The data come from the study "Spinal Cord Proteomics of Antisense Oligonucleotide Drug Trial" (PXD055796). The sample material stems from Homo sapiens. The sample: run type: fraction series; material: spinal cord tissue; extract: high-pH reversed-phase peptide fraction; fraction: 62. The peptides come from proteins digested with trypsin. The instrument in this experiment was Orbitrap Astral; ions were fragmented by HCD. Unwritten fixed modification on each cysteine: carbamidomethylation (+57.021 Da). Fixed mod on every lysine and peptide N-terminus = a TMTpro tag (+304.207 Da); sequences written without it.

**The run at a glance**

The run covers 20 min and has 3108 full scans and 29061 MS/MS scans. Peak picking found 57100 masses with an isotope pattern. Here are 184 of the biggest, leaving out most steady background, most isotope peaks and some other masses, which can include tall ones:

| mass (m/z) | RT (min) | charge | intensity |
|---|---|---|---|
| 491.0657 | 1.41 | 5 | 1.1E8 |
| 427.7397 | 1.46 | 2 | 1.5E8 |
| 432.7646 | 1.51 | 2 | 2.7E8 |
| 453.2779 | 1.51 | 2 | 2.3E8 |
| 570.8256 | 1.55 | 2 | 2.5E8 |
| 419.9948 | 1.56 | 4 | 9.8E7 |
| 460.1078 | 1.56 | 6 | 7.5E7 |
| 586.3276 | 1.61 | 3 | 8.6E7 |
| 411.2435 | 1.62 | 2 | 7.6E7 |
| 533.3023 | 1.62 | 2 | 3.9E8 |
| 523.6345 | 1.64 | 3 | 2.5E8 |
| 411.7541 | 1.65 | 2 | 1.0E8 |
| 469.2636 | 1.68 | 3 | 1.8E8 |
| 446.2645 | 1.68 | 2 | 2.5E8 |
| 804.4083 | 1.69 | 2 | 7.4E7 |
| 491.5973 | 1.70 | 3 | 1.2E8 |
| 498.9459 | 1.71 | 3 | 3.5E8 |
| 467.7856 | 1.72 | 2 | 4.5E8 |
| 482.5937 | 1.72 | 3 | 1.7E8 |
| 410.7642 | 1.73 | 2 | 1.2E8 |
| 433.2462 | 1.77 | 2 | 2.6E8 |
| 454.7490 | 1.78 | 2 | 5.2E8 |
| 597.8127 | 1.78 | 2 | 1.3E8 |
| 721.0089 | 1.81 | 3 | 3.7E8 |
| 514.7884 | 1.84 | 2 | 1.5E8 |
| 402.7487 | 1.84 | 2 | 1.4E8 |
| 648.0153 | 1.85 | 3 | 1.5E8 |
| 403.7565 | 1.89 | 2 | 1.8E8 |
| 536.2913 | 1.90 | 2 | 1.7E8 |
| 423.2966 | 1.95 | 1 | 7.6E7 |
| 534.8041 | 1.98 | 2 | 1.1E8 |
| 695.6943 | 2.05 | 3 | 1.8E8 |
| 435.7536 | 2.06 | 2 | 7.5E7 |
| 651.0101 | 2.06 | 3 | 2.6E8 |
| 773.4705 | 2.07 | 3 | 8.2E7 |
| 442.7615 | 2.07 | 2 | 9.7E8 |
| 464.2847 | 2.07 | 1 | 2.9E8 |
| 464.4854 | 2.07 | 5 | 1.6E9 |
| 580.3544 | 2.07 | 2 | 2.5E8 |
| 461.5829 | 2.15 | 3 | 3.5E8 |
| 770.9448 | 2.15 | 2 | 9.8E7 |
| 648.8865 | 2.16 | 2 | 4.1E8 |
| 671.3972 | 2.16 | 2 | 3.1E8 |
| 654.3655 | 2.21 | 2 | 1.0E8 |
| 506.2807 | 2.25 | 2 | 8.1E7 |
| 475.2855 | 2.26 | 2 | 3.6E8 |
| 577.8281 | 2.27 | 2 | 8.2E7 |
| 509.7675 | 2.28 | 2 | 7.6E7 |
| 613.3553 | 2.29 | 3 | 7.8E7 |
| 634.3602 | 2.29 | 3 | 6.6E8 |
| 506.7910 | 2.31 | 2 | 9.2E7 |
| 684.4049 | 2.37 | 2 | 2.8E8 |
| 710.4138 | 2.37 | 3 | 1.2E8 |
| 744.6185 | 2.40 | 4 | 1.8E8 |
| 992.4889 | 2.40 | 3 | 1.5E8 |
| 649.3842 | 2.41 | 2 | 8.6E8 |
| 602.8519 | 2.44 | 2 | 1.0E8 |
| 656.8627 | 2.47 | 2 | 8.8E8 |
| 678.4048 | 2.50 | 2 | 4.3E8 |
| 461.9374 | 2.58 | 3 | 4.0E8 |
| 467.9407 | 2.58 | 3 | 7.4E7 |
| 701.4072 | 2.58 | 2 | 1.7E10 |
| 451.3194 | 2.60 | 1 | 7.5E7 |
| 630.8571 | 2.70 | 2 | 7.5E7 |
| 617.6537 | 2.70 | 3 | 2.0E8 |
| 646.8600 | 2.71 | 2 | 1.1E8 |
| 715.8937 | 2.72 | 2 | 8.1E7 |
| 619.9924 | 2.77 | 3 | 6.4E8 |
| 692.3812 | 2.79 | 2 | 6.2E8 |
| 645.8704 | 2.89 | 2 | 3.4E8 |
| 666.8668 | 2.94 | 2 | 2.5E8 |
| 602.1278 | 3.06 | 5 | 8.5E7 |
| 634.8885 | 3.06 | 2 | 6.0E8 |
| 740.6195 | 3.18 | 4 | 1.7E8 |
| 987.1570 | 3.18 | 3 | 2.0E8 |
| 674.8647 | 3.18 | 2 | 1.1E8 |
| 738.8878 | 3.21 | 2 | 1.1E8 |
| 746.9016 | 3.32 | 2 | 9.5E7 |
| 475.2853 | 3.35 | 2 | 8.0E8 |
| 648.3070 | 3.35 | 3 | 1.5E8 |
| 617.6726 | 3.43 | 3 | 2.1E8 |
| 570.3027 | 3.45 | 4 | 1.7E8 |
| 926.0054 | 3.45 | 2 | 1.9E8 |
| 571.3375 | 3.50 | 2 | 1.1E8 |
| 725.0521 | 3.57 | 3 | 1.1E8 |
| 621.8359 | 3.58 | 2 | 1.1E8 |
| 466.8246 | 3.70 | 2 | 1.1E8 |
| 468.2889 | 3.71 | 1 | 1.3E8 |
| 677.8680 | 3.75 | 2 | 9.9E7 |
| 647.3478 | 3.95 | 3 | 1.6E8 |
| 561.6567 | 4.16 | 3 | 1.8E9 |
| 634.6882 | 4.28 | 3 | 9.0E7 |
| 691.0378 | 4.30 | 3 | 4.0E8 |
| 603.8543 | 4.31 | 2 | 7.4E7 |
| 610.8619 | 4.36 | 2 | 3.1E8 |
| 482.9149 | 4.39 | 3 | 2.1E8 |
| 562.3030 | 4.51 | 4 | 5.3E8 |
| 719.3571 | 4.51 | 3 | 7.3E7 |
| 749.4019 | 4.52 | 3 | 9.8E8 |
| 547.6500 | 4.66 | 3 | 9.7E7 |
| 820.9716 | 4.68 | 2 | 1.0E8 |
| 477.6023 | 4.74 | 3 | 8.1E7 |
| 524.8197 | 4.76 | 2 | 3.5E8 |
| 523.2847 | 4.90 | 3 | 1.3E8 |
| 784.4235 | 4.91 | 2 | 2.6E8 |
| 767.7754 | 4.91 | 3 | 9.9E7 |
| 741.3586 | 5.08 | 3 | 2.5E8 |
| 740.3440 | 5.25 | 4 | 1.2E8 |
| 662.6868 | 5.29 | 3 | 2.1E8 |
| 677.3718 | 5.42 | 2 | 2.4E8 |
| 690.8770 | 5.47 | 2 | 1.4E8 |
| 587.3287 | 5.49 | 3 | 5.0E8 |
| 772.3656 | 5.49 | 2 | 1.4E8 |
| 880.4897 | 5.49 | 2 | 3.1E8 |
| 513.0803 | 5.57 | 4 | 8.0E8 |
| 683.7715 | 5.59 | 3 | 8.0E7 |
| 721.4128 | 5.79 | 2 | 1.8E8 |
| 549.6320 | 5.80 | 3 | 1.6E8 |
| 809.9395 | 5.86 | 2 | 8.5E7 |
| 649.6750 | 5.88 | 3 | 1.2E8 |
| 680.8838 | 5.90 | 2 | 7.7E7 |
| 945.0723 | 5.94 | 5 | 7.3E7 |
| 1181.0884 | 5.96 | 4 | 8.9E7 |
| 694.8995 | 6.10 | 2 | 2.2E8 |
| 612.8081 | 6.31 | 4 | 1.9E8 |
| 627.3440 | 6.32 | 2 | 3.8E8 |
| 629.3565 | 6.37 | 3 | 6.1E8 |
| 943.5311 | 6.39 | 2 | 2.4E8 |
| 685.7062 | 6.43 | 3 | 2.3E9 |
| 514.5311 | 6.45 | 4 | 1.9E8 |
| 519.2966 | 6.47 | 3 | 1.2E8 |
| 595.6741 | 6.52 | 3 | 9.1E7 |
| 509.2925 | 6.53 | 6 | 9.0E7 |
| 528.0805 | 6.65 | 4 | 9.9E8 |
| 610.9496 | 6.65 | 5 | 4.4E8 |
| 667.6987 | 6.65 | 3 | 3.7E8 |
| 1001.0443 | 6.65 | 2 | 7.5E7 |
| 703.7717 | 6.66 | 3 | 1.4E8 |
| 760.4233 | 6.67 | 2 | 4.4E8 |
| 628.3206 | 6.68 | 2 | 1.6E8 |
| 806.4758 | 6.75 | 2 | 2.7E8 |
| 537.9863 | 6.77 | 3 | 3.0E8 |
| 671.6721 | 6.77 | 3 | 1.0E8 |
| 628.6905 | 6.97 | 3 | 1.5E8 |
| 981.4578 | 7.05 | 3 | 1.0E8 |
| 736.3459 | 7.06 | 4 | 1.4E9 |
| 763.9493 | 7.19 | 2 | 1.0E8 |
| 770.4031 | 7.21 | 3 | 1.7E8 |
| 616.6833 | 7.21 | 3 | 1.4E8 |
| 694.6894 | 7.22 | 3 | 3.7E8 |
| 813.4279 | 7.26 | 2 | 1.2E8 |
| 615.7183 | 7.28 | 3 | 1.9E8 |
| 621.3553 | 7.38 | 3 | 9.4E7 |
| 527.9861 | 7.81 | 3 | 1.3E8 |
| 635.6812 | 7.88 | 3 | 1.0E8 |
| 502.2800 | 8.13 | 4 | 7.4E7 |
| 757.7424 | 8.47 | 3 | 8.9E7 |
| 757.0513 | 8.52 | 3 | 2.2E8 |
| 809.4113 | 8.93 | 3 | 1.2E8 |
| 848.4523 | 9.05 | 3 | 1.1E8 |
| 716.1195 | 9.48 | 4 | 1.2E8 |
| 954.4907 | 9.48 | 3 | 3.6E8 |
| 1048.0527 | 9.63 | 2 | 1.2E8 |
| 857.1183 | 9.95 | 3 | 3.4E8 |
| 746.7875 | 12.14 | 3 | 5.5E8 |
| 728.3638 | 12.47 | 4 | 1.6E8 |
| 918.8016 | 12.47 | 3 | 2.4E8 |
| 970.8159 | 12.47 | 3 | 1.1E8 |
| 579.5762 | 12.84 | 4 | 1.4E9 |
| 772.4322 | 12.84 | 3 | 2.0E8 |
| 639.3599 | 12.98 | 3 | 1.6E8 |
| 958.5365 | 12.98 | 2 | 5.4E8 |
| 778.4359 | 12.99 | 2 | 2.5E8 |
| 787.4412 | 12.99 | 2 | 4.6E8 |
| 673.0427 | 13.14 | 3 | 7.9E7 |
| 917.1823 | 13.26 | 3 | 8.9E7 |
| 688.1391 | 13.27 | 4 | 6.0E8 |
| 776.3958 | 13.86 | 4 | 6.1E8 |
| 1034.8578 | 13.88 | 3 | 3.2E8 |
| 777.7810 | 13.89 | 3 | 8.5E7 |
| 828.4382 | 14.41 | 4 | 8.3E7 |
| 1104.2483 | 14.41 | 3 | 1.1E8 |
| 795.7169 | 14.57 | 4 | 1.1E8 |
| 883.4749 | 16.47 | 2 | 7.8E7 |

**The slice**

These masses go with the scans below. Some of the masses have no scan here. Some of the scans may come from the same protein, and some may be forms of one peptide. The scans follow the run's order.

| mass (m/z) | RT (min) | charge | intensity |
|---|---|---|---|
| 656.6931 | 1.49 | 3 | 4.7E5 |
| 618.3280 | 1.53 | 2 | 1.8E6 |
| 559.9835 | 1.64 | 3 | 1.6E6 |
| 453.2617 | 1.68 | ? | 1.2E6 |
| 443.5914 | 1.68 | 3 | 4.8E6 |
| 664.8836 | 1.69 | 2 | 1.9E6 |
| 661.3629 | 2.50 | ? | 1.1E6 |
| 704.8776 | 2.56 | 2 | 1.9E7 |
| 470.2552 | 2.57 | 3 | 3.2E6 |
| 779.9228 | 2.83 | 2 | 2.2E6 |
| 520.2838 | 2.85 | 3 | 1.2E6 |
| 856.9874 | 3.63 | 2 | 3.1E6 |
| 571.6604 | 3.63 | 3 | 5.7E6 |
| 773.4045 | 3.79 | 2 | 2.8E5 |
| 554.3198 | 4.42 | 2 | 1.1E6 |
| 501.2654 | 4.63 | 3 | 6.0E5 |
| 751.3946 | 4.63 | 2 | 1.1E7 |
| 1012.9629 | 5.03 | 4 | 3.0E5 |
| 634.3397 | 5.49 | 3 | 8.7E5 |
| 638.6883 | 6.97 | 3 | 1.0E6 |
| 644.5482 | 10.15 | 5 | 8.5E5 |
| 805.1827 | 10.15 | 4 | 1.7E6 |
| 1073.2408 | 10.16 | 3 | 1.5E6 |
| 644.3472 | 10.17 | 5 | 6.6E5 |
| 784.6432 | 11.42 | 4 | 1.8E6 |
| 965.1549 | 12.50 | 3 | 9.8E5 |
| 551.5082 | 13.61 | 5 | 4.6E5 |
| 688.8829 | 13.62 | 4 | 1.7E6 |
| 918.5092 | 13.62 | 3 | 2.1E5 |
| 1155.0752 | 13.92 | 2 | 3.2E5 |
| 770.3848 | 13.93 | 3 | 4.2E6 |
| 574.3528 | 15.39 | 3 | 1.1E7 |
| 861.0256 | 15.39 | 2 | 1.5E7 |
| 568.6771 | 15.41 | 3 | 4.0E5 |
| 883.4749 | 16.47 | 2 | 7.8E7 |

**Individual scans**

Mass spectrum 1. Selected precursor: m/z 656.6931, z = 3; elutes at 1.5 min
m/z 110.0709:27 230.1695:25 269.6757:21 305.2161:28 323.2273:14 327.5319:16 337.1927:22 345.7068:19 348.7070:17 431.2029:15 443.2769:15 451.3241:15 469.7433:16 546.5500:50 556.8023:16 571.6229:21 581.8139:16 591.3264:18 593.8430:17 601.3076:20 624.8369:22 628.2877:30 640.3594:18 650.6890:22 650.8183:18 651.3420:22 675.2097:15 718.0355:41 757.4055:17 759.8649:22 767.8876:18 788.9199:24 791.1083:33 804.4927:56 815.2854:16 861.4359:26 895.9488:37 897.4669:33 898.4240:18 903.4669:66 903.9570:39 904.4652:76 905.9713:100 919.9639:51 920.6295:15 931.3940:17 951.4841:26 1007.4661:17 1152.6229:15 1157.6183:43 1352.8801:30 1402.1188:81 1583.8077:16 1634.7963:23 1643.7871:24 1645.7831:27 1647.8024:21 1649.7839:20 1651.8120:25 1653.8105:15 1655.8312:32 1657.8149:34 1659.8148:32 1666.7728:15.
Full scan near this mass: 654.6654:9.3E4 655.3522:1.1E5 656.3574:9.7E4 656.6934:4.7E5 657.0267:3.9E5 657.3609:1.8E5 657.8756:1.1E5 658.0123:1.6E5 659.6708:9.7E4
Fragment ions:
- y1, 451.3241
- y4, 804.4927
- y7(2+), 593.8430
- y11(2+), 788.9199
- b6(2+), 469.7433
- y3-17(2+), 345.7068
- parent-18(3+), 650.6890
- intact tag, 305.2161
First choice: SSSSERPEPQQK, probable, 90%
Source protein: SRSF protein kinase 2 (SRPK2, P78362)

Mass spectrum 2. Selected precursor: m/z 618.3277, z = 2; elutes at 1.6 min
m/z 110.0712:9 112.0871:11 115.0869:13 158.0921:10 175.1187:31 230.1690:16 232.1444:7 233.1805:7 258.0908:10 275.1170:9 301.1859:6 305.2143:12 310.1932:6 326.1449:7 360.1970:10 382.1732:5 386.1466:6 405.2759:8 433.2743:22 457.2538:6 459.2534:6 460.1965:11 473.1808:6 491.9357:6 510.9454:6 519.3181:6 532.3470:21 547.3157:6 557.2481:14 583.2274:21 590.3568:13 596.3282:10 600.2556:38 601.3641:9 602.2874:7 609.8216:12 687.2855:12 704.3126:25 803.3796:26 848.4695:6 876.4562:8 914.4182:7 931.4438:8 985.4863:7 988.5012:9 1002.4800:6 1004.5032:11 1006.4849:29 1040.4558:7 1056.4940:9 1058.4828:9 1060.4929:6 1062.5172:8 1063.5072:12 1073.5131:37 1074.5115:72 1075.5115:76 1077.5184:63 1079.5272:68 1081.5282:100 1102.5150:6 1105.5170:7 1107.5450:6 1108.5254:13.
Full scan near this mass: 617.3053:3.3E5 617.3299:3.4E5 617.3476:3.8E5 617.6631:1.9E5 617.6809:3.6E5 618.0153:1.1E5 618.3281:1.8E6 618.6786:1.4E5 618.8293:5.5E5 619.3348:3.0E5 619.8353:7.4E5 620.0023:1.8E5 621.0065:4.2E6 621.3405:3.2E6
Fragment ions:
- y1, 175.1187
- y2, 232.1444
- y3, 360.1970
- y6, 704.3126
- y7, 803.3796
- b1, 433.2743
- b2, 532.3470
- b5, 876.4562
- b6, 1004.5032
- y1-17, 158.0921
- y5-17, 600.2556
- y6-17, 687.2855
- b3-18, 601.3641
- a1, 405.2759
- parent-17(2+), 609.8216
- int PCQ, 386.1466
- int SPCQ, 473.1808
- immonium R-17, 112.0871
- intact tag, 305.2143
First choice: QVSPCQGR, probable, 95%
Source protein: Urea transporter 1 (SLC14A1, Q13336)

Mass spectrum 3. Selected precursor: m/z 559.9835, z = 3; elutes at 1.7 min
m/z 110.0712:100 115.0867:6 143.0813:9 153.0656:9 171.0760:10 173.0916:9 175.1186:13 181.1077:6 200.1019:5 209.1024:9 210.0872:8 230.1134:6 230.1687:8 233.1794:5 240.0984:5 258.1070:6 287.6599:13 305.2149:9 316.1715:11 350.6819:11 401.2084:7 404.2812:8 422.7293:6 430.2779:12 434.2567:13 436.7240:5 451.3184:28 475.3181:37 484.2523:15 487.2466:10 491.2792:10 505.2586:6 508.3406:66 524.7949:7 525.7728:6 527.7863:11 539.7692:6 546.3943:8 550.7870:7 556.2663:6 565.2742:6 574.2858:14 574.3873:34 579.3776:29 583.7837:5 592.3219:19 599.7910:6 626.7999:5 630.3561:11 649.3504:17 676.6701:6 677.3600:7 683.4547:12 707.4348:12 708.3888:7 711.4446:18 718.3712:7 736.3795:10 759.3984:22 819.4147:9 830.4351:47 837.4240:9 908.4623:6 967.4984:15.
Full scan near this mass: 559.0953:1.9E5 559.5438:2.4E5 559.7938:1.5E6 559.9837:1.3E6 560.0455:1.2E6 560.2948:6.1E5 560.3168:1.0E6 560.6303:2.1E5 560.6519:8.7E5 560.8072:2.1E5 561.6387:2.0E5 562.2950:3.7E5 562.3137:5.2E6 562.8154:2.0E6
Fragment ions:
- y1, 175.1186
- y4, 430.2779
- y6, 630.3561
- y7, 759.3984
- y8, 830.4351
- y9, 967.4984
- y9(2+), 484.2523
- b1, 404.2812
- b2, 475.3181
- b3, 574.3873
- b4, 711.4446
- b7(2+), 524.7949
- a3, 546.3943
- a4, 683.4547
- int HA-28, 181.1077
- int HA, 209.1024
- immonium H, 110.0712
- intact tag, 305.2149
First choice: VAVHHAEAEALAR, secure, 99%
Source protein: Acyl-coenzyme A thioesterase MBLAC2 (MBLAC2, Q68D91)

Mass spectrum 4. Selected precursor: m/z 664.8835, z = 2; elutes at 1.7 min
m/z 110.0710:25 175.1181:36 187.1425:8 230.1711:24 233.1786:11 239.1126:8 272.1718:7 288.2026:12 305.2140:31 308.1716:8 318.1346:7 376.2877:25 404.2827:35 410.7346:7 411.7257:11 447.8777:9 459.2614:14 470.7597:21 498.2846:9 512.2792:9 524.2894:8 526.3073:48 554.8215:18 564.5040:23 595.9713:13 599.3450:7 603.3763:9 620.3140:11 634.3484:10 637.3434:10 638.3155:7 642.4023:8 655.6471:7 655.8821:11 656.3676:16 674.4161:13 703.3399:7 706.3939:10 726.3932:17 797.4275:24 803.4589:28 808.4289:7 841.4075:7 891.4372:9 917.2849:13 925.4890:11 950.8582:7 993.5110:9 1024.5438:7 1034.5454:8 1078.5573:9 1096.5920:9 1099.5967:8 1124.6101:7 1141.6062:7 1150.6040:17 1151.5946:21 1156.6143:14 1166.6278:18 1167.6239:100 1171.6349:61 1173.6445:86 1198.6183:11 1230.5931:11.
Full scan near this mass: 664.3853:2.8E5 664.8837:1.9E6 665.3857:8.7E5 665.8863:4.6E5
Fragment ions:
- y1, 175.1181
- y2, 288.2026
- y4, 526.3073
- y6, 726.3932
- y7, 797.4275
- y8, 925.4890
- b1, 404.2827
- b3, 603.3763
- b4, 674.4161
- b5, 803.4589
- b6(2+), 470.7597
- y5-18, 637.3434
- y5-17, 638.3155
- b7-17, 1024.5438
- b7-18(2+), 512.2792
- a1, 376.2877
- parent-18(2+), 655.8821
- parent-17(2+), 656.3676
- immonium H, 110.0710
- intact tag, 305.2140
First choice: VQAAEHTLR, secure, 99%
Source protein: Ubiquitin-like modifier-activating enzyme 5 (UBA5, Q9GZZ9)

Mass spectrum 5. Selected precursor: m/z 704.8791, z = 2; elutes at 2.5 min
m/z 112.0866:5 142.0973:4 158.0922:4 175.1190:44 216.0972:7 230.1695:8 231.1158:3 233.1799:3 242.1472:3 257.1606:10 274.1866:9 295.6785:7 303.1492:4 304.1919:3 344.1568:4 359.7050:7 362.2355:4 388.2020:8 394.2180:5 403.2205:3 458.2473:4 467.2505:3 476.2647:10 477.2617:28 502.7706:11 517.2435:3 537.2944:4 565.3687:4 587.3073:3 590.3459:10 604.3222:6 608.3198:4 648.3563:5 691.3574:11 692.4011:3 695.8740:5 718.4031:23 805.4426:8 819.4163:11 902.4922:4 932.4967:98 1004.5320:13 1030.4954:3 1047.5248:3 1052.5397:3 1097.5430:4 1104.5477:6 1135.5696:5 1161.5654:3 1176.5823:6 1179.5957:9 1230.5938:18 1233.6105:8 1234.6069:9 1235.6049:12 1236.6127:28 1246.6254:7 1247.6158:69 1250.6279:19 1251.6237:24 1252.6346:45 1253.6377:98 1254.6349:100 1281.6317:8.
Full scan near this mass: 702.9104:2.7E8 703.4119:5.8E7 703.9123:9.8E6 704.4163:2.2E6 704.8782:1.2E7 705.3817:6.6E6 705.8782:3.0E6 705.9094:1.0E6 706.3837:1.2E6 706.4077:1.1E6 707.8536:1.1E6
Fragment ions:
- y1, 175.1190
- y2, 274.1866
- y4, 476.2647
- y5, 604.3222
- y6, 691.3574
- y7, 819.4163
- y8, 932.4967
- y9, 1047.5248
- b1, 362.2355
- b2, 477.2617
- b3, 590.3459
- b4, 718.4031
- b5, 805.4426
- b7, 1004.5320
- b8, 1135.5696
- y1-17, 158.0922
- y2-17, 257.1606
- y3-17, 388.2020
- y9-17, 1030.4954
- parent-18(2+), 695.8740
- int QSQ, 344.1568
- immonium R-17, 112.0866
First choice: GDLQSQAMVR, secure, 99%
Source protein: Collagen alpha-1(XIV) chain (COL14A1, Q05707)

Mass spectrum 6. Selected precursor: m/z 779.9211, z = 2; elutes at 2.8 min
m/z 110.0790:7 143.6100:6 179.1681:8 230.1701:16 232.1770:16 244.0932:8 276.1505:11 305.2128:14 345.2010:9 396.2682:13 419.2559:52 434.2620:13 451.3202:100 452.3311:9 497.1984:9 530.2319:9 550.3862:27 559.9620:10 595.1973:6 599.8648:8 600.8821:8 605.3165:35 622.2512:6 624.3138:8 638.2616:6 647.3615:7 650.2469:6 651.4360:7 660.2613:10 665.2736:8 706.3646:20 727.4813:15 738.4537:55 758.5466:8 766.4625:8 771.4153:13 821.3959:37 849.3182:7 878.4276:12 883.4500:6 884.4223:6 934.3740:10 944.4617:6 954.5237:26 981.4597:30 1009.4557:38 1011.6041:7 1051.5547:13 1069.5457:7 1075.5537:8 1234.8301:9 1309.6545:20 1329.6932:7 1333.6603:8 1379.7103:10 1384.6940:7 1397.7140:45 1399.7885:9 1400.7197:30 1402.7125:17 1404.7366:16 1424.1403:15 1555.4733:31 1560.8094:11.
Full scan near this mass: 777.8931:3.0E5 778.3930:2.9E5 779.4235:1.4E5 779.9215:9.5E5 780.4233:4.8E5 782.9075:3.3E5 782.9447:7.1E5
Fragment ions:
- y1, 451.3202
- y2, 550.3862
- y4, 738.4537
- y6, 954.5237
- y7, 1069.5457
- b1, 419.2559
- b3, 605.3165
- b4, 706.3646
- b5, 821.3959
- b6, 878.4276
- b7, 1009.4557
- y7-18, 1051.5547
- a7, 981.4597
- parent-17(2+), 771.4153
- intact tag, 305.2128
First choice: NADTDGMVK, secure, 99%
Source protein: Dihydrolipoyl dehydrogenase, mitochondrial (DLD, P09622)

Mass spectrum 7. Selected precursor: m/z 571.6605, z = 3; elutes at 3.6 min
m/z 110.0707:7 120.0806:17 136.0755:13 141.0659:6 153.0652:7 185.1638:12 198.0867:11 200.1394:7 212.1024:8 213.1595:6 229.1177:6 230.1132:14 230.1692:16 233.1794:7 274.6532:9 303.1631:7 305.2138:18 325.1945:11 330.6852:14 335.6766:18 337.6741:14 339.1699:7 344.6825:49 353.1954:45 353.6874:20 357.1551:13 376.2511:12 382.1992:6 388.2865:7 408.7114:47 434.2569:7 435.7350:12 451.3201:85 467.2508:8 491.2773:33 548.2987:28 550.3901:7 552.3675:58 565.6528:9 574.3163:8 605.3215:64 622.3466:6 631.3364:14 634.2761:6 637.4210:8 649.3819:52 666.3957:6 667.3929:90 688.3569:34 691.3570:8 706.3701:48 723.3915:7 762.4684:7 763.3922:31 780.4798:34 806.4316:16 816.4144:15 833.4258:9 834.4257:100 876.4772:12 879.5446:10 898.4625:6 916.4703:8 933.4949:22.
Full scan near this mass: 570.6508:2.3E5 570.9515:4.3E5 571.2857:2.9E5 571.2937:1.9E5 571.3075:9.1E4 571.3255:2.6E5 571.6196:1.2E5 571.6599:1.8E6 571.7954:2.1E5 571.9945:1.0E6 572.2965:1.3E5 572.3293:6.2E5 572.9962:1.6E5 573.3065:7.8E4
Fragment ions:
- y1, 451.3201
- y2, 552.3675
- y3, 667.3929
- y4, 780.4798
- y5, 879.5446
- b1, 376.2511
- b2, 491.2773
- b3, 548.2987
- b4, 605.3215
- b5, 706.3701
- b6, 834.4257
- b7, 933.4949
- y3-18, 649.3819
- y3-18(2+), 325.1945
- y4-18, 762.4684
- b5-18, 688.3569
- b6-18, 816.4144
- b7-17, 916.4703
- a6, 806.4316
- parent-18(3+), 565.6528
- int VI-28, 185.1638
- int TQ-18, 212.1024
- int VI, 213.1595
- int ID, 229.1177
- int TQ, 230.1132
- intact tag, 305.2138
First choice: ADGGTQVIDTK, secure, 99%
Source protein: Dihydrolipoyl dehydrogenase, mitochondrial (DLD, P09622)

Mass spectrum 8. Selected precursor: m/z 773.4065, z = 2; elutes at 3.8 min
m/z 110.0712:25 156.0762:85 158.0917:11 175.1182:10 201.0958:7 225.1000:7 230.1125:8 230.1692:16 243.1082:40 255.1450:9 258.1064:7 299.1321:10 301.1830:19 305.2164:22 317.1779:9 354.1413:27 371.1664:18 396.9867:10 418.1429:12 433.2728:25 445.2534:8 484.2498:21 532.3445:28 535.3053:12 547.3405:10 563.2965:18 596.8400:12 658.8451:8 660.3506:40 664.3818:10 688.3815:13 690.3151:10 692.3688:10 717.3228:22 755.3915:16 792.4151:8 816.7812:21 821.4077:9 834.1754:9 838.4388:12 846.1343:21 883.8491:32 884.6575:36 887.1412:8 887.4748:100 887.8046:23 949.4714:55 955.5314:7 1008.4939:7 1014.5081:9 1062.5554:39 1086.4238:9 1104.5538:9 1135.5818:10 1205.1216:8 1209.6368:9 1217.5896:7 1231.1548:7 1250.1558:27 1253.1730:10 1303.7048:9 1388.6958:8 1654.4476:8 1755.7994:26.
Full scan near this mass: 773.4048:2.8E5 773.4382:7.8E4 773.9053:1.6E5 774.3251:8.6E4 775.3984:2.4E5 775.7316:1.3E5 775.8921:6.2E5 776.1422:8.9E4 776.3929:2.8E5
Fragment ions:
- y1, 156.0762
- y2, 243.1082
- y3, 371.1664
- y4, 484.2498
- b1, 433.2728
- b2, 532.3445
- b3, 692.3688
- b4, 821.4077
- b5, 949.4714
- b6, 1062.5554
- b8, 1303.7048
- y2-18, 225.1000
- y3-17, 354.1413
- a3, 664.3818
- immonium H, 110.0712
- intact tag, 305.2164
First choice: QVCEQLIQSH, secure, 99%
Source protein: Collagen alpha-1(XIV) chain (COL14A1, Q05707)

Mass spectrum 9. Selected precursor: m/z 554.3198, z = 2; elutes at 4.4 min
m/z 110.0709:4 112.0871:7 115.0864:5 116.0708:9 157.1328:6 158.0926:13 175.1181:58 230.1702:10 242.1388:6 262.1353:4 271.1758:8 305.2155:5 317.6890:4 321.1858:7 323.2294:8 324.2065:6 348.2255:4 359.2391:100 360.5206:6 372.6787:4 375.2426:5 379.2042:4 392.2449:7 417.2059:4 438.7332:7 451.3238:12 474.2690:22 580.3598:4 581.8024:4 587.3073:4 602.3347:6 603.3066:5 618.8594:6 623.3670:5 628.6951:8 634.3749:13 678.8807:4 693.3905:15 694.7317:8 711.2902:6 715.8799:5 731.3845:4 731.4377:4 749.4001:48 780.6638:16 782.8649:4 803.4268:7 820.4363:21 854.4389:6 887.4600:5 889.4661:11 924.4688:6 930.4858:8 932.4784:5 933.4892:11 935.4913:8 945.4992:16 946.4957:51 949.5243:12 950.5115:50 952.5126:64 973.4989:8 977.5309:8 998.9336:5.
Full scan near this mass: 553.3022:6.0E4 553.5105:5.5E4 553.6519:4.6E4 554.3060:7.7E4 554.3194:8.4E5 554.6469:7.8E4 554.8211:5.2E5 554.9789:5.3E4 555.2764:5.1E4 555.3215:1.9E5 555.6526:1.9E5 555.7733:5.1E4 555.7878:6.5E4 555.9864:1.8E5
Fragment ions:
- y1, 175.1181
- y3, 359.2391
- y4, 474.2690
- y5, 603.3066
- b1, 392.2449
- b3, 634.3749
- b4, 749.4001
- b5, 820.4363
- y1-17, 158.0926
- y2-17, 271.1758
- b4-18, 731.3845
- immonium R-17, 112.0871
- intact tag, 305.2155
First choice: SLEDALR, probable, 90%
Source protein: MICOS complex subunit MIC60 (IMMT, Q16891)

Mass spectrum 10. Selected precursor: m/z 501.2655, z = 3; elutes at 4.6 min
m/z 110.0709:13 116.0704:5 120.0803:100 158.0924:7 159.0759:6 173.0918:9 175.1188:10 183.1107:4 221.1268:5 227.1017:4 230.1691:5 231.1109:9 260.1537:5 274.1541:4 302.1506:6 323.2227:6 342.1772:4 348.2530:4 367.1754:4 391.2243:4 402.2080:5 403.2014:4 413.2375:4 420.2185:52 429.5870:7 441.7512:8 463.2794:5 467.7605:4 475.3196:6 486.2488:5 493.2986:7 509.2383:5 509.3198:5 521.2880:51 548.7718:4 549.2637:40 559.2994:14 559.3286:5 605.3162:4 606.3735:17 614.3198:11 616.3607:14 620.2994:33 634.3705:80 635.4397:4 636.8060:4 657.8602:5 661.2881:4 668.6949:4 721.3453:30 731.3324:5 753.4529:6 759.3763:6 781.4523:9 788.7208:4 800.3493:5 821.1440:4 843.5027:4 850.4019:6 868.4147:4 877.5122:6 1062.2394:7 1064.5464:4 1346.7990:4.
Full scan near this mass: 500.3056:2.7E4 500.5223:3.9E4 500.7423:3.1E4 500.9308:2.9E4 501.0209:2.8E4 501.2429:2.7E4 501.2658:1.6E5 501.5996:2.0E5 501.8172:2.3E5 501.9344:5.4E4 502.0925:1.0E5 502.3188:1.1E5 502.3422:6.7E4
Fragment ions:
- y1, 175.1188
- y4, 420.2185
- y5, 549.2637
- y6, 620.2994
- y7, 721.3453
- y8, 868.4147
- b2, 521.2880
- b3, 634.3705
- y1-17, 158.0924
- y4-18, 402.2080
- y8-18, 850.4019
- b3-18, 616.3607
- b7-18, 1064.5464
- a2, 493.2986
- a3, 606.3735
- int GT, 159.0759
- int TA, 173.0918
- immonium F, 120.0803
First choice: DTLFTAESGTR, secure, 99%
Source protein: Collagen alpha-1(XIV) chain (COL14A1, Q05707)

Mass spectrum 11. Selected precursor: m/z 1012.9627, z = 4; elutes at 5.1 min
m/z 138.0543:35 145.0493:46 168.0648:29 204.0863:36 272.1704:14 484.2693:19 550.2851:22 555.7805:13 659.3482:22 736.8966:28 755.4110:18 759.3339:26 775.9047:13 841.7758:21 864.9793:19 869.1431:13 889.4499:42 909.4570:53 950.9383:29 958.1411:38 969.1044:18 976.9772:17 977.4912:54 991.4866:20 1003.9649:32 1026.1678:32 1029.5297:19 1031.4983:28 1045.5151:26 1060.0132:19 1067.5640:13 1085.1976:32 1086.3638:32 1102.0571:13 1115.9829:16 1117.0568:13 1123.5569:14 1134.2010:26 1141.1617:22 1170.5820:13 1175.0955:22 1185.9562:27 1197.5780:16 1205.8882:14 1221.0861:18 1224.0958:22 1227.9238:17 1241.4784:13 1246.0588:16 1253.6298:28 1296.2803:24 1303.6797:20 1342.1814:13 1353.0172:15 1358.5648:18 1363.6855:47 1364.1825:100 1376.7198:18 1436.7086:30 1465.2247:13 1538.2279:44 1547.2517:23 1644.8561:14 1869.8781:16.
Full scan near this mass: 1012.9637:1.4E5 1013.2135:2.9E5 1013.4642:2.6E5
Fragment ions:
- y5, 659.3482
- y17(2+), 1045.5151
- b5(2+), 484.2693
- b17(2+), 1175.0955
- b16-17(2+), 1102.0571
- oxonium HexNAc fragment, 138.0543
- oxonium HexNAc-2H2O, 168.0648
- oxonium HexNAc, 204.0863
- Y0(3+), 841.7758
- Y1(3+), 909.4570
- Y1+Fuc(3+), 958.1411
- Y4(3+), 1085.1976
- Y1(2+), 1363.6855
- Y1+Fuc(2+), 1436.7086
- Y2(2+), 1465.2247
- Y2+Fuc(2+), 1538.2279
- Y1(2+)+i, 1364.1825
First choice: EDVYRN(+1524.53)HSIFLADINQER picked at isotope +1, probable, 90%
Source protein: Palmitoyl-protein thioesterase 1 (PPT1, P50897)

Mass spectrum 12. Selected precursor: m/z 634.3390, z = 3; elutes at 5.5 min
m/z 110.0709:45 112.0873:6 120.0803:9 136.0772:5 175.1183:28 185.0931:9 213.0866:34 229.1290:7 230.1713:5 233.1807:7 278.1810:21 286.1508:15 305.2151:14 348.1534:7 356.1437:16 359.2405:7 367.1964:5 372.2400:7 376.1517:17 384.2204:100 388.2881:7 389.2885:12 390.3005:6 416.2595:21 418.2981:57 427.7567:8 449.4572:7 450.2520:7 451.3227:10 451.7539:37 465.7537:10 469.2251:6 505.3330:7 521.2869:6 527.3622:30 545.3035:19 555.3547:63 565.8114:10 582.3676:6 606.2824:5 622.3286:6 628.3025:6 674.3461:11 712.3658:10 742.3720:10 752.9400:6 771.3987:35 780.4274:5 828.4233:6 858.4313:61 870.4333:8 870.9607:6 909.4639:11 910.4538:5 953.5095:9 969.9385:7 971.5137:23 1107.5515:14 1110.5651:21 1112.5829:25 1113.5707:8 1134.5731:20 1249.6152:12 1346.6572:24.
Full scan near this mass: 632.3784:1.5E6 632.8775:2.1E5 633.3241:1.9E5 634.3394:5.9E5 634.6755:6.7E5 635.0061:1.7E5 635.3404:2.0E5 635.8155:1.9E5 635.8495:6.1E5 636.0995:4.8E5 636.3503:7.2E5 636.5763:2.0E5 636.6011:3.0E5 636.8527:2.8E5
Fragment ions:
- y1, 175.1183
- y3, 416.2595
- y4, 545.3035
- y5, 674.3461
- y6, 771.3987
- y7, 858.4313
- y8, 971.5137
- y9, 1134.5731
- y10, 1249.6152
- y11, 1346.6572
- b1, 418.2981
- b2, 555.3547
- b2(2+), 278.1810
- b4(2+), 384.2204
- b5(2+), 465.7537
- b7(2+), 565.8114
- y2-17, 286.1508
- y8-18, 953.5095
- a1, 390.3005
- a2, 527.3622
- int SP, 185.0931
- int PD, 213.0866
- int PEE, 356.1437
- int PDY, 376.1517
- int PEEI, 469.2251
- immonium H, 110.0709
- immonium R-17, 112.0873
- immonium Y, 136.0772
- intact tag, 305.2151
First choice: LHPDYLSPEEIQR, secure, 99%
Source protein: MICAL-like protein 2 (MICALL2, Q8IY33)

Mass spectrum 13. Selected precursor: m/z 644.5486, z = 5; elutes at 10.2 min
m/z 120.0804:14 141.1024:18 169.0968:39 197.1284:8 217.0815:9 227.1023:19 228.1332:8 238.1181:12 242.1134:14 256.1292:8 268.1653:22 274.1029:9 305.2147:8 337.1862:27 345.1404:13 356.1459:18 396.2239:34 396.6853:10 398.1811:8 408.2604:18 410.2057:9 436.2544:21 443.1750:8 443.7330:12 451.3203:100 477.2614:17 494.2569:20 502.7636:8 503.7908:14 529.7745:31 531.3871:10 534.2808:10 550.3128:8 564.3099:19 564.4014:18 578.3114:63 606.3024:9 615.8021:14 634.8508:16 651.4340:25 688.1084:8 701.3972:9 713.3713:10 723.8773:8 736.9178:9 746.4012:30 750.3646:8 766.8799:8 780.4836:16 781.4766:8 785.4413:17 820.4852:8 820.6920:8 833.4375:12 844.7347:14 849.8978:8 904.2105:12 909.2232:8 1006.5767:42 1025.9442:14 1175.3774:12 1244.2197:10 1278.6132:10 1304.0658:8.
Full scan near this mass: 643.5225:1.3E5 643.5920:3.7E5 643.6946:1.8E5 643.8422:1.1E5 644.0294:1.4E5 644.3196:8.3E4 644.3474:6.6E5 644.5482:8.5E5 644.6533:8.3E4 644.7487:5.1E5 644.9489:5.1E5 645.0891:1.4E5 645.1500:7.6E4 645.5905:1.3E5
Fragment ions:
- y1, 451.3203
- y2, 564.4014
- y3, 651.4340
- y4, 780.4836
- y6, 1006.5767
- y6(2+), 503.7908
- y10(2+), 701.3972
- y11(2+), 736.9178
- y12(2+), 785.4413
- b2, 477.2614
- b3, 578.3114
- b5, 746.4012
- b6, 833.4375
- a3, 550.3128
- int PAS-18, 238.1181
- int PAS, 256.1292
- int VPA, 268.1653
- int GDT, 274.1029
- int PAPA, 337.1862
- int TAGD, 345.1404
- int PEE, 356.1459
- int PAVQ, 396.2239
- int PAPAV, 436.2544
- int PEES, 443.1750
- int PAPAVQ, 564.3099
- intact tag, 305.2147
First choice: GDTPASATAGDTLSVPAPAVQPEESLK picked at isotope +1, probable, 90%
Source protein: a variant or close relative of MICOS complex subunit MIC60 (IMMT, Q16891)

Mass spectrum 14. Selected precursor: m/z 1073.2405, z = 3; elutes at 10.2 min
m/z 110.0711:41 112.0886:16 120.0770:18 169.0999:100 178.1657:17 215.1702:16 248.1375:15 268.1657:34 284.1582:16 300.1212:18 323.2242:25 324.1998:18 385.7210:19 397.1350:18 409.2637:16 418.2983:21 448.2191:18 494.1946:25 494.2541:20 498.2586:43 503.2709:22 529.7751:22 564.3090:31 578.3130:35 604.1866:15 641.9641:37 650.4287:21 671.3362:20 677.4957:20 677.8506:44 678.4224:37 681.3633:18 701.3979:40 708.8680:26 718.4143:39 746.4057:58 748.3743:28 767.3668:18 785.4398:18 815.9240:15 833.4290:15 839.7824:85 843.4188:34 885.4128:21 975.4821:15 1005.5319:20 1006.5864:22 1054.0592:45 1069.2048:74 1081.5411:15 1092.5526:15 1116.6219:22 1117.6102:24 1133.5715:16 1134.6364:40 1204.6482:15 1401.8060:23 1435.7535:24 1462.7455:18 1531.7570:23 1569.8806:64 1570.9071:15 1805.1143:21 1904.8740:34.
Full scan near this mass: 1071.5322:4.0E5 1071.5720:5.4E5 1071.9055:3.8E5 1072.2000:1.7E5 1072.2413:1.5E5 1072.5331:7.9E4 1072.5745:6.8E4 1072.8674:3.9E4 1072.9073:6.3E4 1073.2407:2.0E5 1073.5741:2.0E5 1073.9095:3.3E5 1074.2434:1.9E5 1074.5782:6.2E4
Fragment ions:
- y6, 1006.5864
- y7, 1134.6364
- y10, 1401.8060
- y10(2+), 701.3979
- y12, 1569.8806
- y12(2+), 785.4398
- b3, 578.3130
- b5, 746.4057
- b6, 833.4290
- b8, 1005.5319
- b10, 1133.5715
- b13, 1462.7455
- y7-18, 1116.6219
- y7-17, 1117.6102
- b14-18, 1531.7570
- int VPA, 268.1657
First choice: GDTPASATAGDTLSVPAPAVQPEESLK, probable, 90%
Source protein: a variant or close relative of MICOS complex subunit MIC60 (IMMT, Q16891)

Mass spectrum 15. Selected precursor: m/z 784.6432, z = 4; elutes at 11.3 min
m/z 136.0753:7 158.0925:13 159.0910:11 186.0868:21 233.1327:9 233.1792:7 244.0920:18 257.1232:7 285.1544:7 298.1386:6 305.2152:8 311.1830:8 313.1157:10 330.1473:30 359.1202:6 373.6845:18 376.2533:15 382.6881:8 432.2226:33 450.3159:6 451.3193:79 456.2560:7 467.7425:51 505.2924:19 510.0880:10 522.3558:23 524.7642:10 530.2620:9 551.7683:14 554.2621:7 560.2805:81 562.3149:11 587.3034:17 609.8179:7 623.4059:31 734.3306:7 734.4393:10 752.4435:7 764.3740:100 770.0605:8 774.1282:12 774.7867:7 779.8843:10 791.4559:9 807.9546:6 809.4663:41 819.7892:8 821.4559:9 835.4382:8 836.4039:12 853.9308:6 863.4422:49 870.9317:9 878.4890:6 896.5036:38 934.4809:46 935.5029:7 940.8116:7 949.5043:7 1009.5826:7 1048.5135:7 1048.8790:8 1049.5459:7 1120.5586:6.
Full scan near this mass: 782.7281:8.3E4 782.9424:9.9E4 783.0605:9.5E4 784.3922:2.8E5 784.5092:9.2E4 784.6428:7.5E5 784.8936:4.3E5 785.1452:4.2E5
Fragment ions:
- y1, 451.3193
- y2, 522.3558
- b2, 562.3149
- b4, 764.3740
- b5, 863.4422
- parent-17(4+), 779.8843
- intact tag, 305.2152
First choice: QEDSVTELTVEDSGESLEDLMAK picked at isotope +2, uncertain, 60%; or SAARADTCREPSMELCFPETAK, outside chance, 10%; or none of these, outside chance, 30%
Different peptides fit this precursor.
Source protein: Ubiquitin-like modifier-activating enzyme 5 (UBA5, Q9GZZ9), if the peptide is right

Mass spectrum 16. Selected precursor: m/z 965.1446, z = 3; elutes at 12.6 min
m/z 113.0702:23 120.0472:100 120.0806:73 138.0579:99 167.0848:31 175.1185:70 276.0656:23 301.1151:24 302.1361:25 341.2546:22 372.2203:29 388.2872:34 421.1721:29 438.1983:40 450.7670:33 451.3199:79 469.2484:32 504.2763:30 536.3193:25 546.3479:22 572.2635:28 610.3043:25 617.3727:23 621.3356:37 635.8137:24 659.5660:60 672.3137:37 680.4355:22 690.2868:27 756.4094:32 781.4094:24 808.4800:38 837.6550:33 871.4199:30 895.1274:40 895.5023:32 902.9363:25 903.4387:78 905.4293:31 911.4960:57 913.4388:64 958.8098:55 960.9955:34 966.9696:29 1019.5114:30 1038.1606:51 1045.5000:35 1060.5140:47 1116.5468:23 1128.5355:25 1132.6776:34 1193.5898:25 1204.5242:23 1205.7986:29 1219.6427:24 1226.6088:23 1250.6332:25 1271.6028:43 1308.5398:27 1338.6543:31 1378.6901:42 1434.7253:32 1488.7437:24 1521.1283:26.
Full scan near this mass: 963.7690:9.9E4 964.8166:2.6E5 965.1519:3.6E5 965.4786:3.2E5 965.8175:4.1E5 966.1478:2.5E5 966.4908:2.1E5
Fragment ions:
- y1, 451.3199
- y4, 808.4800
- y5, 895.5023
- b3, 621.3356
- b5, 913.4388
- b6, 1060.5140
- b8, 1271.6028
- y16-17(2+), 1128.5355
- int QYE, 421.1721
- int PNPE, 438.1983
- immonium F, 120.0806
First choice: MGQYEFPNPEWSEVSEEVK, probable, 90%
Source protein: MAP kinase-activated protein kinase 2 (MAPKAPK2, P49137)

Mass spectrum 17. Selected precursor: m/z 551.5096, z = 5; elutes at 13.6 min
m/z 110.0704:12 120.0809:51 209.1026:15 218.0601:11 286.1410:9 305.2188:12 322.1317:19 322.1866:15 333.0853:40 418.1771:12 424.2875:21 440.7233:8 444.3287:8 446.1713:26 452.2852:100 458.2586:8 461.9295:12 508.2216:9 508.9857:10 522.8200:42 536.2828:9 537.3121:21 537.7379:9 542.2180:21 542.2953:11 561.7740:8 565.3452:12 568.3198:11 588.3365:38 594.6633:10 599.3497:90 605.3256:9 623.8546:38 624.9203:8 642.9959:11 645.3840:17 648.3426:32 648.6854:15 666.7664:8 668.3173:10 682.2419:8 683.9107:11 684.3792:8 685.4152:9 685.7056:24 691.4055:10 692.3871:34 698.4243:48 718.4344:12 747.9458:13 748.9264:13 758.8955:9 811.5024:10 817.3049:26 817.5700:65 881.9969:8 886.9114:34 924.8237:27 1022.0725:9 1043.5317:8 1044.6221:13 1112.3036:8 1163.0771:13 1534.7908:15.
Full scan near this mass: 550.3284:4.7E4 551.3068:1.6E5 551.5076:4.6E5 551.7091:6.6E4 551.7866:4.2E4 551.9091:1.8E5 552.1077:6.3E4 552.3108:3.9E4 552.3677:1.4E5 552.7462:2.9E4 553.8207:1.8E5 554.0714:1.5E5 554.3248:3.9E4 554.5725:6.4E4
Fragment ions:
- y3, 458.2586
- y6, 1044.6221
- y6(2+), 522.8200
- y7(2+), 588.3365
- y8(2+), 623.8546
- y9(2+), 692.3871
- y9(3+), 461.9295
- y10(2+), 748.9264
- y11(3+), 537.3121
- y13(3+), 594.6633
- y15(3+), 685.7056
- b1, 452.2852
- b2, 599.3497
- b3, 698.4243
- b4, 811.5024
- a1, 424.2875
- int HA, 209.1026
- int CG, 218.0601
- int GDL, 286.1410
- int IHA, 322.1866
- int CGD, 333.0853
- int LCGD, 446.1713
- immonium H, 110.0704
- immonium F, 120.0809
First choice: FFVLCGDLIHAMPGKPWR picked at isotope +1, secure, 99%
Source protein: Serine/threonine-protein phosphatase CPPED1 (CPPED1, Q9BRF8)

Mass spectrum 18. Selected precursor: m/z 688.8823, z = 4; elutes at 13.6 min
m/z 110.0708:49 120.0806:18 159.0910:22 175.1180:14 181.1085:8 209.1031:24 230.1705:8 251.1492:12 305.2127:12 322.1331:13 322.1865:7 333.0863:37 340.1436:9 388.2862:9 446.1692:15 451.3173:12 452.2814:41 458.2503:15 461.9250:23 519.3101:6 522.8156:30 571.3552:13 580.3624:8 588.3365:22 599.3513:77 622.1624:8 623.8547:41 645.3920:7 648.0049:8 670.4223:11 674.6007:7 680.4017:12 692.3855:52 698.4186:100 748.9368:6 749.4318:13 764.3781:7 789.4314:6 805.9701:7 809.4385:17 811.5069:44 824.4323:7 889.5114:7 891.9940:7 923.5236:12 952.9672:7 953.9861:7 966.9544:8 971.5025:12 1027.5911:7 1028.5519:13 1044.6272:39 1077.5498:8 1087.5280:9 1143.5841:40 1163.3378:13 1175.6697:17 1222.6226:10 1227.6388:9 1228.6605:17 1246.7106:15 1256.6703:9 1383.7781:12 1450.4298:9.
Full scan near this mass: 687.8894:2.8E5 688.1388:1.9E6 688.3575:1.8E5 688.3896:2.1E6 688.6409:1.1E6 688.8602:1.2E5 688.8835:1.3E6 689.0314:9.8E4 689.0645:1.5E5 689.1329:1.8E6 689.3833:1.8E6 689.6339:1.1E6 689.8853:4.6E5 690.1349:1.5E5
Fragment ions:
- y1, 175.1180
- y3, 458.2503
- y6, 1044.6272
- y6(2+), 522.8156
- y7, 1175.6697
- y7(2+), 588.3365
- y8, 1246.7106
- y8(2+), 623.8547
- y9, 1383.7781
- y9(2+), 692.3855
- y9(3+), 461.9250
- y10(2+), 748.9368
- y14(2+), 971.5025
- y14(3+), 648.0049
- b1, 452.2814
- b2, 599.3513
- b3, 698.4186
- b4, 811.5069
- b6, 1028.5519
- b7, 1143.5841
- b8, 1256.6703
- b11(2+), 789.4314
- y6-17, 1027.5911
- b3-18, 680.4017
- a2, 571.3552
- a3, 670.4223
- int HA-28, 181.1085
- int HA, 209.1031
- int IH, 251.1492
- int IHA, 322.1865
- int CGD, 333.0863
- int HAM, 340.1436
- int LCGD, 446.1692
- immonium H, 110.0708
- immonium F, 120.0806
- immonium W, 159.0910
- intact tag, 305.2127
First choice: FFVLCGDLIHAMPGKPWR, secure, 99%
Source protein: Serine/threonine-protein phosphatase CPPED1 (CPPED1, Q9BRF8)

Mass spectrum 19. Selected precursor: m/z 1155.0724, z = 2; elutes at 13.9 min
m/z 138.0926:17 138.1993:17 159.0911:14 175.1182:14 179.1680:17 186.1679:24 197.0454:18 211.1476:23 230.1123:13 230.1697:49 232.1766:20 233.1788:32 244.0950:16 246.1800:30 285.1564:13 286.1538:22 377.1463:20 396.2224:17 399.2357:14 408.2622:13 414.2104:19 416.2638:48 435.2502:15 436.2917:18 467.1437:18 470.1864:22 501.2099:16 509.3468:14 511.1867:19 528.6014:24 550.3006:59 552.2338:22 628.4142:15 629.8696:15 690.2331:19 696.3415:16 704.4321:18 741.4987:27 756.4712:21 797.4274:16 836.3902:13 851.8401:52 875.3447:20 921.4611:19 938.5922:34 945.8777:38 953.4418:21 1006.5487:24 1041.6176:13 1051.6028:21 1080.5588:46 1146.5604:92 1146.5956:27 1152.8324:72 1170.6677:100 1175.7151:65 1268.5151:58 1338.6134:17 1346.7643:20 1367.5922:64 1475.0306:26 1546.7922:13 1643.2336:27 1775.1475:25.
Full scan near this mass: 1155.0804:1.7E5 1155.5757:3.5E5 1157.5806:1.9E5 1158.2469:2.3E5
Fragment ions:
- y1, 175.1182
- y4, 416.2638
- y6, 628.4142
- y7, 756.4712
- y9, 1041.6176
- y10, 1170.6677
- b2, 550.3006
- b8, 1268.5151
- b9, 1367.5922
- y3-17, 286.1538
- y4-17, 399.2357
- a1, 408.2622
- parent-17(2+), 1146.5604
- int VWQ, 414.2104
- immonium W, 159.0911
First choice: MNSEEEDEVWQVIIGAR, secure, 99%
Source protein: Diablo IAP-binding mitochondrial protein (DIABLO, Q9NR28)

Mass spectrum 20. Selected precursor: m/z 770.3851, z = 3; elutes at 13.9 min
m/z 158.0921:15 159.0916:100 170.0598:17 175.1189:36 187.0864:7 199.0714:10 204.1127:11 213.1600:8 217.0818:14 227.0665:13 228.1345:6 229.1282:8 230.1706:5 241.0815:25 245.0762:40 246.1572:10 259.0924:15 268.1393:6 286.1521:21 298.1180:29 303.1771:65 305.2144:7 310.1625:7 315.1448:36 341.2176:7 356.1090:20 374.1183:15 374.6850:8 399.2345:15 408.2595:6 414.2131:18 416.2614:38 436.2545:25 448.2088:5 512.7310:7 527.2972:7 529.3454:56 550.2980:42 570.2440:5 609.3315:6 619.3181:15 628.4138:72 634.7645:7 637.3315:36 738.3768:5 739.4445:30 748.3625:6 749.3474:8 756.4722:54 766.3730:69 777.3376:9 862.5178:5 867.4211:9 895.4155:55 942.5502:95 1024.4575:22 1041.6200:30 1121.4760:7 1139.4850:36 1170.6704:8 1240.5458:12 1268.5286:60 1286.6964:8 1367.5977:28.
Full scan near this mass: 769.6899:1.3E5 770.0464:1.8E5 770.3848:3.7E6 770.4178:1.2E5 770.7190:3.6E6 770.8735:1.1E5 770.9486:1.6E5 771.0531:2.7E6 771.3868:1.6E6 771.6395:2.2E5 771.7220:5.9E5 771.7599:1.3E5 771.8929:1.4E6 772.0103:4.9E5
The same neutral mass as scan 19, in a different charge state and at about the same time. Recurring here: that scan's b8, b9, y1, y4, y6, y7, y9 and y10.
Fragment ions:
- y1, 175.1189
- y2, 246.1572
- y3, 303.1771
- y4, 416.2614
- y5, 529.3454
- y6, 628.4138
- y7, 756.4722
- y8, 942.5502
- y9, 1041.6200
- y10, 1170.6704
- b1, 436.2545
- b2, 550.2980
- b3, 637.3315
- b4, 766.3730
- b5, 895.4155
- b6, 1024.4575
- b7, 1139.4850
- b8, 1268.5286
- b9, 1367.5977
- y1-17, 158.0921
- y2-17, 229.1282
- y3-17, 286.1521
- y4-17, 399.2345
- y7-17, 739.4445
- b3-18, 619.3181
- b4-18, 748.3625
- b4-17, 749.3474
- b7-18, 1121.4760
- a1, 408.2595
- a3, 609.3315
- a4, 738.3768
- a5, 867.4211
- int SE-18, 199.0714
- int VI, 213.1600
- int SE, 217.0818
- int ED-18, 227.0665
- int QV, 228.1345
- int EE-18, 241.0815
- int ED, 245.0762
- int EE, 259.0924
- int WQ, 315.1448
- int QVI, 341.2176
- int EED-18, 356.1090
- int EED, 374.1183
- int VWQ, 414.2131
- int WQVI, 527.2972
- immonium W, 159.0916
- intact tag, 305.2144
First choice: MNSEEEDEVWQVIIGAR, secure, 99%
Source protein: Diablo IAP-binding mitochondrial protein (DIABLO, Q9NR28)

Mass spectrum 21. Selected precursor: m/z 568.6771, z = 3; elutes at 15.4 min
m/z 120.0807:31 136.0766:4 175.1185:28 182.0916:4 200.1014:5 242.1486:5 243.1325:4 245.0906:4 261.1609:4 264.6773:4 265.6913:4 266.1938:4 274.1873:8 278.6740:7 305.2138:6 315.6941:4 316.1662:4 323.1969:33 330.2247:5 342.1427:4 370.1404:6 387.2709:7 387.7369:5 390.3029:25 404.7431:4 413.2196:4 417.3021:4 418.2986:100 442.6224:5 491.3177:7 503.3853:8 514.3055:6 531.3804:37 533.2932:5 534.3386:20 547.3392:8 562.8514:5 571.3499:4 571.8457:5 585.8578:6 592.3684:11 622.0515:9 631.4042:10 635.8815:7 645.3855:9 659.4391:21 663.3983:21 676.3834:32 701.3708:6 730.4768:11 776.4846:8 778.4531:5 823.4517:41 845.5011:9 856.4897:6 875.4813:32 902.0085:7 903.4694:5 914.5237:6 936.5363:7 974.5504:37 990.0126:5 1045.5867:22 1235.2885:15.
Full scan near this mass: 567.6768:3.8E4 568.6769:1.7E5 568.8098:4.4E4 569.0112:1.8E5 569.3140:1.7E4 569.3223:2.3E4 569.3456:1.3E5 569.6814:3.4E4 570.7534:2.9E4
Fragment ions:
- y1, 175.1185
- y2, 274.1873
- y3, 387.2709
- y4, 534.3386
- y6, 778.4531
- y7, 875.4813
- y8, 974.5504
- y9, 1045.5867
- b1, 418.2986
- b2, 531.3804
- b3, 659.4391
- b4, 730.4768
- a1, 390.3029
- a2, 503.3853
- int QA, 200.1014
- int LQ, 242.1486
- int N(-17.03)F, 245.0906
- int FL, 261.1609
- int N(-17.03)FP, 342.1427
- immonium F, 120.0807
- intact tag, 305.2138
First choice: ILQAVN(-17.03)FPFLVR, favoured, 75%; or none of these, outside chance, 25%
Source protein: cAMP-dependent protein kinase catalytic subunit beta (PRKACB, P22694), if the peptide is right

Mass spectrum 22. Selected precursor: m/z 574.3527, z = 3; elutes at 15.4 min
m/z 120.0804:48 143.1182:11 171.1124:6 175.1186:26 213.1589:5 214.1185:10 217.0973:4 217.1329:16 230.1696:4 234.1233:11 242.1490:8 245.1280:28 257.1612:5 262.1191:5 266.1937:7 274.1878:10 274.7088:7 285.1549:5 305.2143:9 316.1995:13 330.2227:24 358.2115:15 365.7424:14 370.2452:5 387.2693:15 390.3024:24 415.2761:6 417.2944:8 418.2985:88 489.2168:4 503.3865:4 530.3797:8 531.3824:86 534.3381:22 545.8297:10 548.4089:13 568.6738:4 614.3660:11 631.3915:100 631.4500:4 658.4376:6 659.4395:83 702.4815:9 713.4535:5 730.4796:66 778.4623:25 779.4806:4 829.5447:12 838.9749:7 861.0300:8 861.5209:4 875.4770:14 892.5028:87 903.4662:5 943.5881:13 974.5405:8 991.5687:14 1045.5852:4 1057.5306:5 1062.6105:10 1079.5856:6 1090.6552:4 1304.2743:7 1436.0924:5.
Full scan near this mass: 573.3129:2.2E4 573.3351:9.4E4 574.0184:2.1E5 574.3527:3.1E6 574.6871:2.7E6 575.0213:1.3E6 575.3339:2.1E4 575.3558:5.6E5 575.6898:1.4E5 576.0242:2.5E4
Fragment ions:
- y1, 175.1186
- y2, 274.1878
- y3, 387.2693
- y4, 534.3381
- y5, 631.3915
- y5(2+), 316.1995
- y6, 778.4623
- y7, 892.5028
- y8, 991.5687
- y9, 1062.6105
- b1, 418.2985
- b2, 531.3824
- b3, 659.4395
- b4, 730.4796
- b5, 829.5447
- b6, 943.5881
- b7, 1090.6552
- y2-17, 257.1612
- y3-17, 370.2452
- y5-17, 614.3660
- y7-17, 875.4770
- y8-17, 974.5405
- y9-17, 1045.5852
- b4-17, 713.4535
- a1, 390.3024
- a2, 503.3865
- a3, 631.4500
- a4, 702.4815
- parent-17(3+), 568.6738
- parent(2+), 861.0300
- int AV-28, 143.1182
- int AV, 171.1124
- int LV, 213.1589
- int VN, 214.1185
- int FP-28, 217.1329
- int NF-28, 234.1233
- int LQ, 242.1490
- int FP, 245.1280
- int NF, 262.1191
- int AVN, 285.1549
- int PFL, 358.2115
- immonium F, 120.0804
- intact tag, 305.2143
First choice: ILQAVNFPFLVR, secure, 99%
Source protein: cAMP-dependent protein kinase catalytic subunit beta (PRKACB, P22694)

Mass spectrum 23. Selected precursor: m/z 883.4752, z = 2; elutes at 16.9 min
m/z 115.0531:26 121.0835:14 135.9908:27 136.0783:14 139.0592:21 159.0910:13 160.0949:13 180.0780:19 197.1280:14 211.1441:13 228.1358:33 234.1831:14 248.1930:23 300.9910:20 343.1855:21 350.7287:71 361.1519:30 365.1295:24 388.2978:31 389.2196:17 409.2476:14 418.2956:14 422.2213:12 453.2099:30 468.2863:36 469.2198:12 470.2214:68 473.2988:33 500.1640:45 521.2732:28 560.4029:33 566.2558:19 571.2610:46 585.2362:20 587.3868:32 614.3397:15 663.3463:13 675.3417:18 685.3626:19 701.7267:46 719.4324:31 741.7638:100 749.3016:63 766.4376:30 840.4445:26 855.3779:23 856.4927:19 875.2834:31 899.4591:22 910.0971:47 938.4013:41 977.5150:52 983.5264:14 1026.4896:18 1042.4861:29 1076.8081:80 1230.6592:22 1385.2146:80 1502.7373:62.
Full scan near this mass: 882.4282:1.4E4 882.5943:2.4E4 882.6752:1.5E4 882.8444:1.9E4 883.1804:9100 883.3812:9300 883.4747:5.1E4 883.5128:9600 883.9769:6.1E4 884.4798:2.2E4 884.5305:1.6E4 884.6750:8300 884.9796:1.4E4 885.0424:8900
Fragment ions: -
First choice: no peptide assigned

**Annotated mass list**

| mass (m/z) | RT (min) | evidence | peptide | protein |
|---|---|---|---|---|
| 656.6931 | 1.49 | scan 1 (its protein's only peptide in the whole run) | SSSSERPEPQQK | SRPK2 (rests on one peptide) |
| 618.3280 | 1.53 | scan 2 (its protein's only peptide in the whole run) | QVSPCQGR | SLC14A1 (rests on one peptide) |
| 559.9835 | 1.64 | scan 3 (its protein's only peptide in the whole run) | VAVHHAEAEALAR | MBLAC2 (rests on one peptide) |
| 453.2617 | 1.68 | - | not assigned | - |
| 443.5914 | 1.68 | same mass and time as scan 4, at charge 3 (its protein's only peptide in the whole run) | VQAAEHTLR | UBA5 (rests on one peptide) |
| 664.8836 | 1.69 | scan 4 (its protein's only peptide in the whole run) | VQAAEHTLR | UBA5 (rests on one peptide) |
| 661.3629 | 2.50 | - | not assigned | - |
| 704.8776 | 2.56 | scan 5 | GDLQSQAMVR | COL14A1 |
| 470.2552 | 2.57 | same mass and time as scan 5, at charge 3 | GDLQSQAMVR | COL14A1 |
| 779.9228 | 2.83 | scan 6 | NADTDGMVK | DLD |
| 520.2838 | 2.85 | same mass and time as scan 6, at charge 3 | NADTDGMVK | DLD |
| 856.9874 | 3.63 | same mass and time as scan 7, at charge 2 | ADGGTQVIDTK | DLD |
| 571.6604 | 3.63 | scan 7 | ADGGTQVIDTK | DLD |
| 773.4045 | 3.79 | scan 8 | QVCEQLIQSH | COL14A1 |
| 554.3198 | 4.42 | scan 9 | SLEDALR | IMMT |
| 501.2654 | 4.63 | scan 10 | DTLFTAESGTR | COL14A1 |
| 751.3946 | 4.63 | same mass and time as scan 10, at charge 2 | DTLFTAESGTR | COL14A1 |
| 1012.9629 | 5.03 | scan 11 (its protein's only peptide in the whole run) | EDVYRN(+1524.53)HSIFLADINQER picked at isotope +1 | PPT1 (rests on one peptide) |
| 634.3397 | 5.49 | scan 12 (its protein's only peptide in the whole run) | LHPDYLSPEEIQR | MICALL2 (rests on one peptide) |
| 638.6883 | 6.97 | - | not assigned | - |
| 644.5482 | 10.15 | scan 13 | GDTPASATAGDTLSVPAPAVQPEESLK picked at isotope +1 | a variant or close relative of IMMT |
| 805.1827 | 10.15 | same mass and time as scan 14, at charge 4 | GDTPASATAGDTLSVPAPAVQPEESLK | a variant or close relative of IMMT |
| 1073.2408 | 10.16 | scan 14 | GDTPASATAGDTLSVPAPAVQPEESLK | a variant or close relative of IMMT |
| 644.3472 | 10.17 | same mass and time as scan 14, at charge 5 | GDTPASATAGDTLSVPAPAVQPEESLK | a variant or close relative of IMMT |
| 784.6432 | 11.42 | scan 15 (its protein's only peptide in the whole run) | QEDSVTELTVEDSGESLEDLMAK picked at isotope +2 (uncertain) | UBA5, if the peptide is right (rests on one peptide) |
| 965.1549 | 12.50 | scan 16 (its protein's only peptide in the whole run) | MGQYEFPNPEWSEVSEEVK | MAPKAPK2 (rests on one peptide) |
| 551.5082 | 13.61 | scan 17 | FFVLCGDLIHAMPGKPWR picked at isotope +1 | CPPED1 |
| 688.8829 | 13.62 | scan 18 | FFVLCGDLIHAMPGKPWR | CPPED1 |
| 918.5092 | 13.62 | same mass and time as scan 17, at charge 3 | FFVLCGDLIHAMPGKPWR picked at isotope +1 | CPPED1 |
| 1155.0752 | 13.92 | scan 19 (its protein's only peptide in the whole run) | MNSEEEDEVWQVIIGAR | DIABLO (rests on one peptide) |
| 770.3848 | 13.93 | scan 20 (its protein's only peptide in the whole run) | MNSEEEDEVWQVIIGAR | DIABLO (rests on one peptide) |
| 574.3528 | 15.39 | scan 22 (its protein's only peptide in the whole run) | ILQAVNFPFLVR | PRKACB (rests on one peptide) |
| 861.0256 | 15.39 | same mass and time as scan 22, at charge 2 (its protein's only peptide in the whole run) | ILQAVNFPFLVR | PRKACB (rests on one peptide) |
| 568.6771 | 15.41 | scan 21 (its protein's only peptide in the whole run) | ILQAVN(-17.03)FPFLVR (uncertain) | PRKACB, if the peptide is right (rests on one peptide) |
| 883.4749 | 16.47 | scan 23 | not assigned | - |

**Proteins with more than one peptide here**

- Scans 5, 8 and 10: 3 peptides of Collagen alpha-1(XIV) chain (COL14A1, Q05707). These scans cover residues 1121-1131, 1608-1617 and 1622-1631 of its 1796 residues.
- Scans 6 and 7: 2 peptides of Dihydrolipoyl dehydrogenase, mitochondrial (DLD, P09622). These scans cover residues 167-177 and 432-440 of its 509 residues.
- Scans 9, 13 and 14: 2 peptides of MICOS complex subunit MIC60 (IMMT, Q16891) or of its close relatives.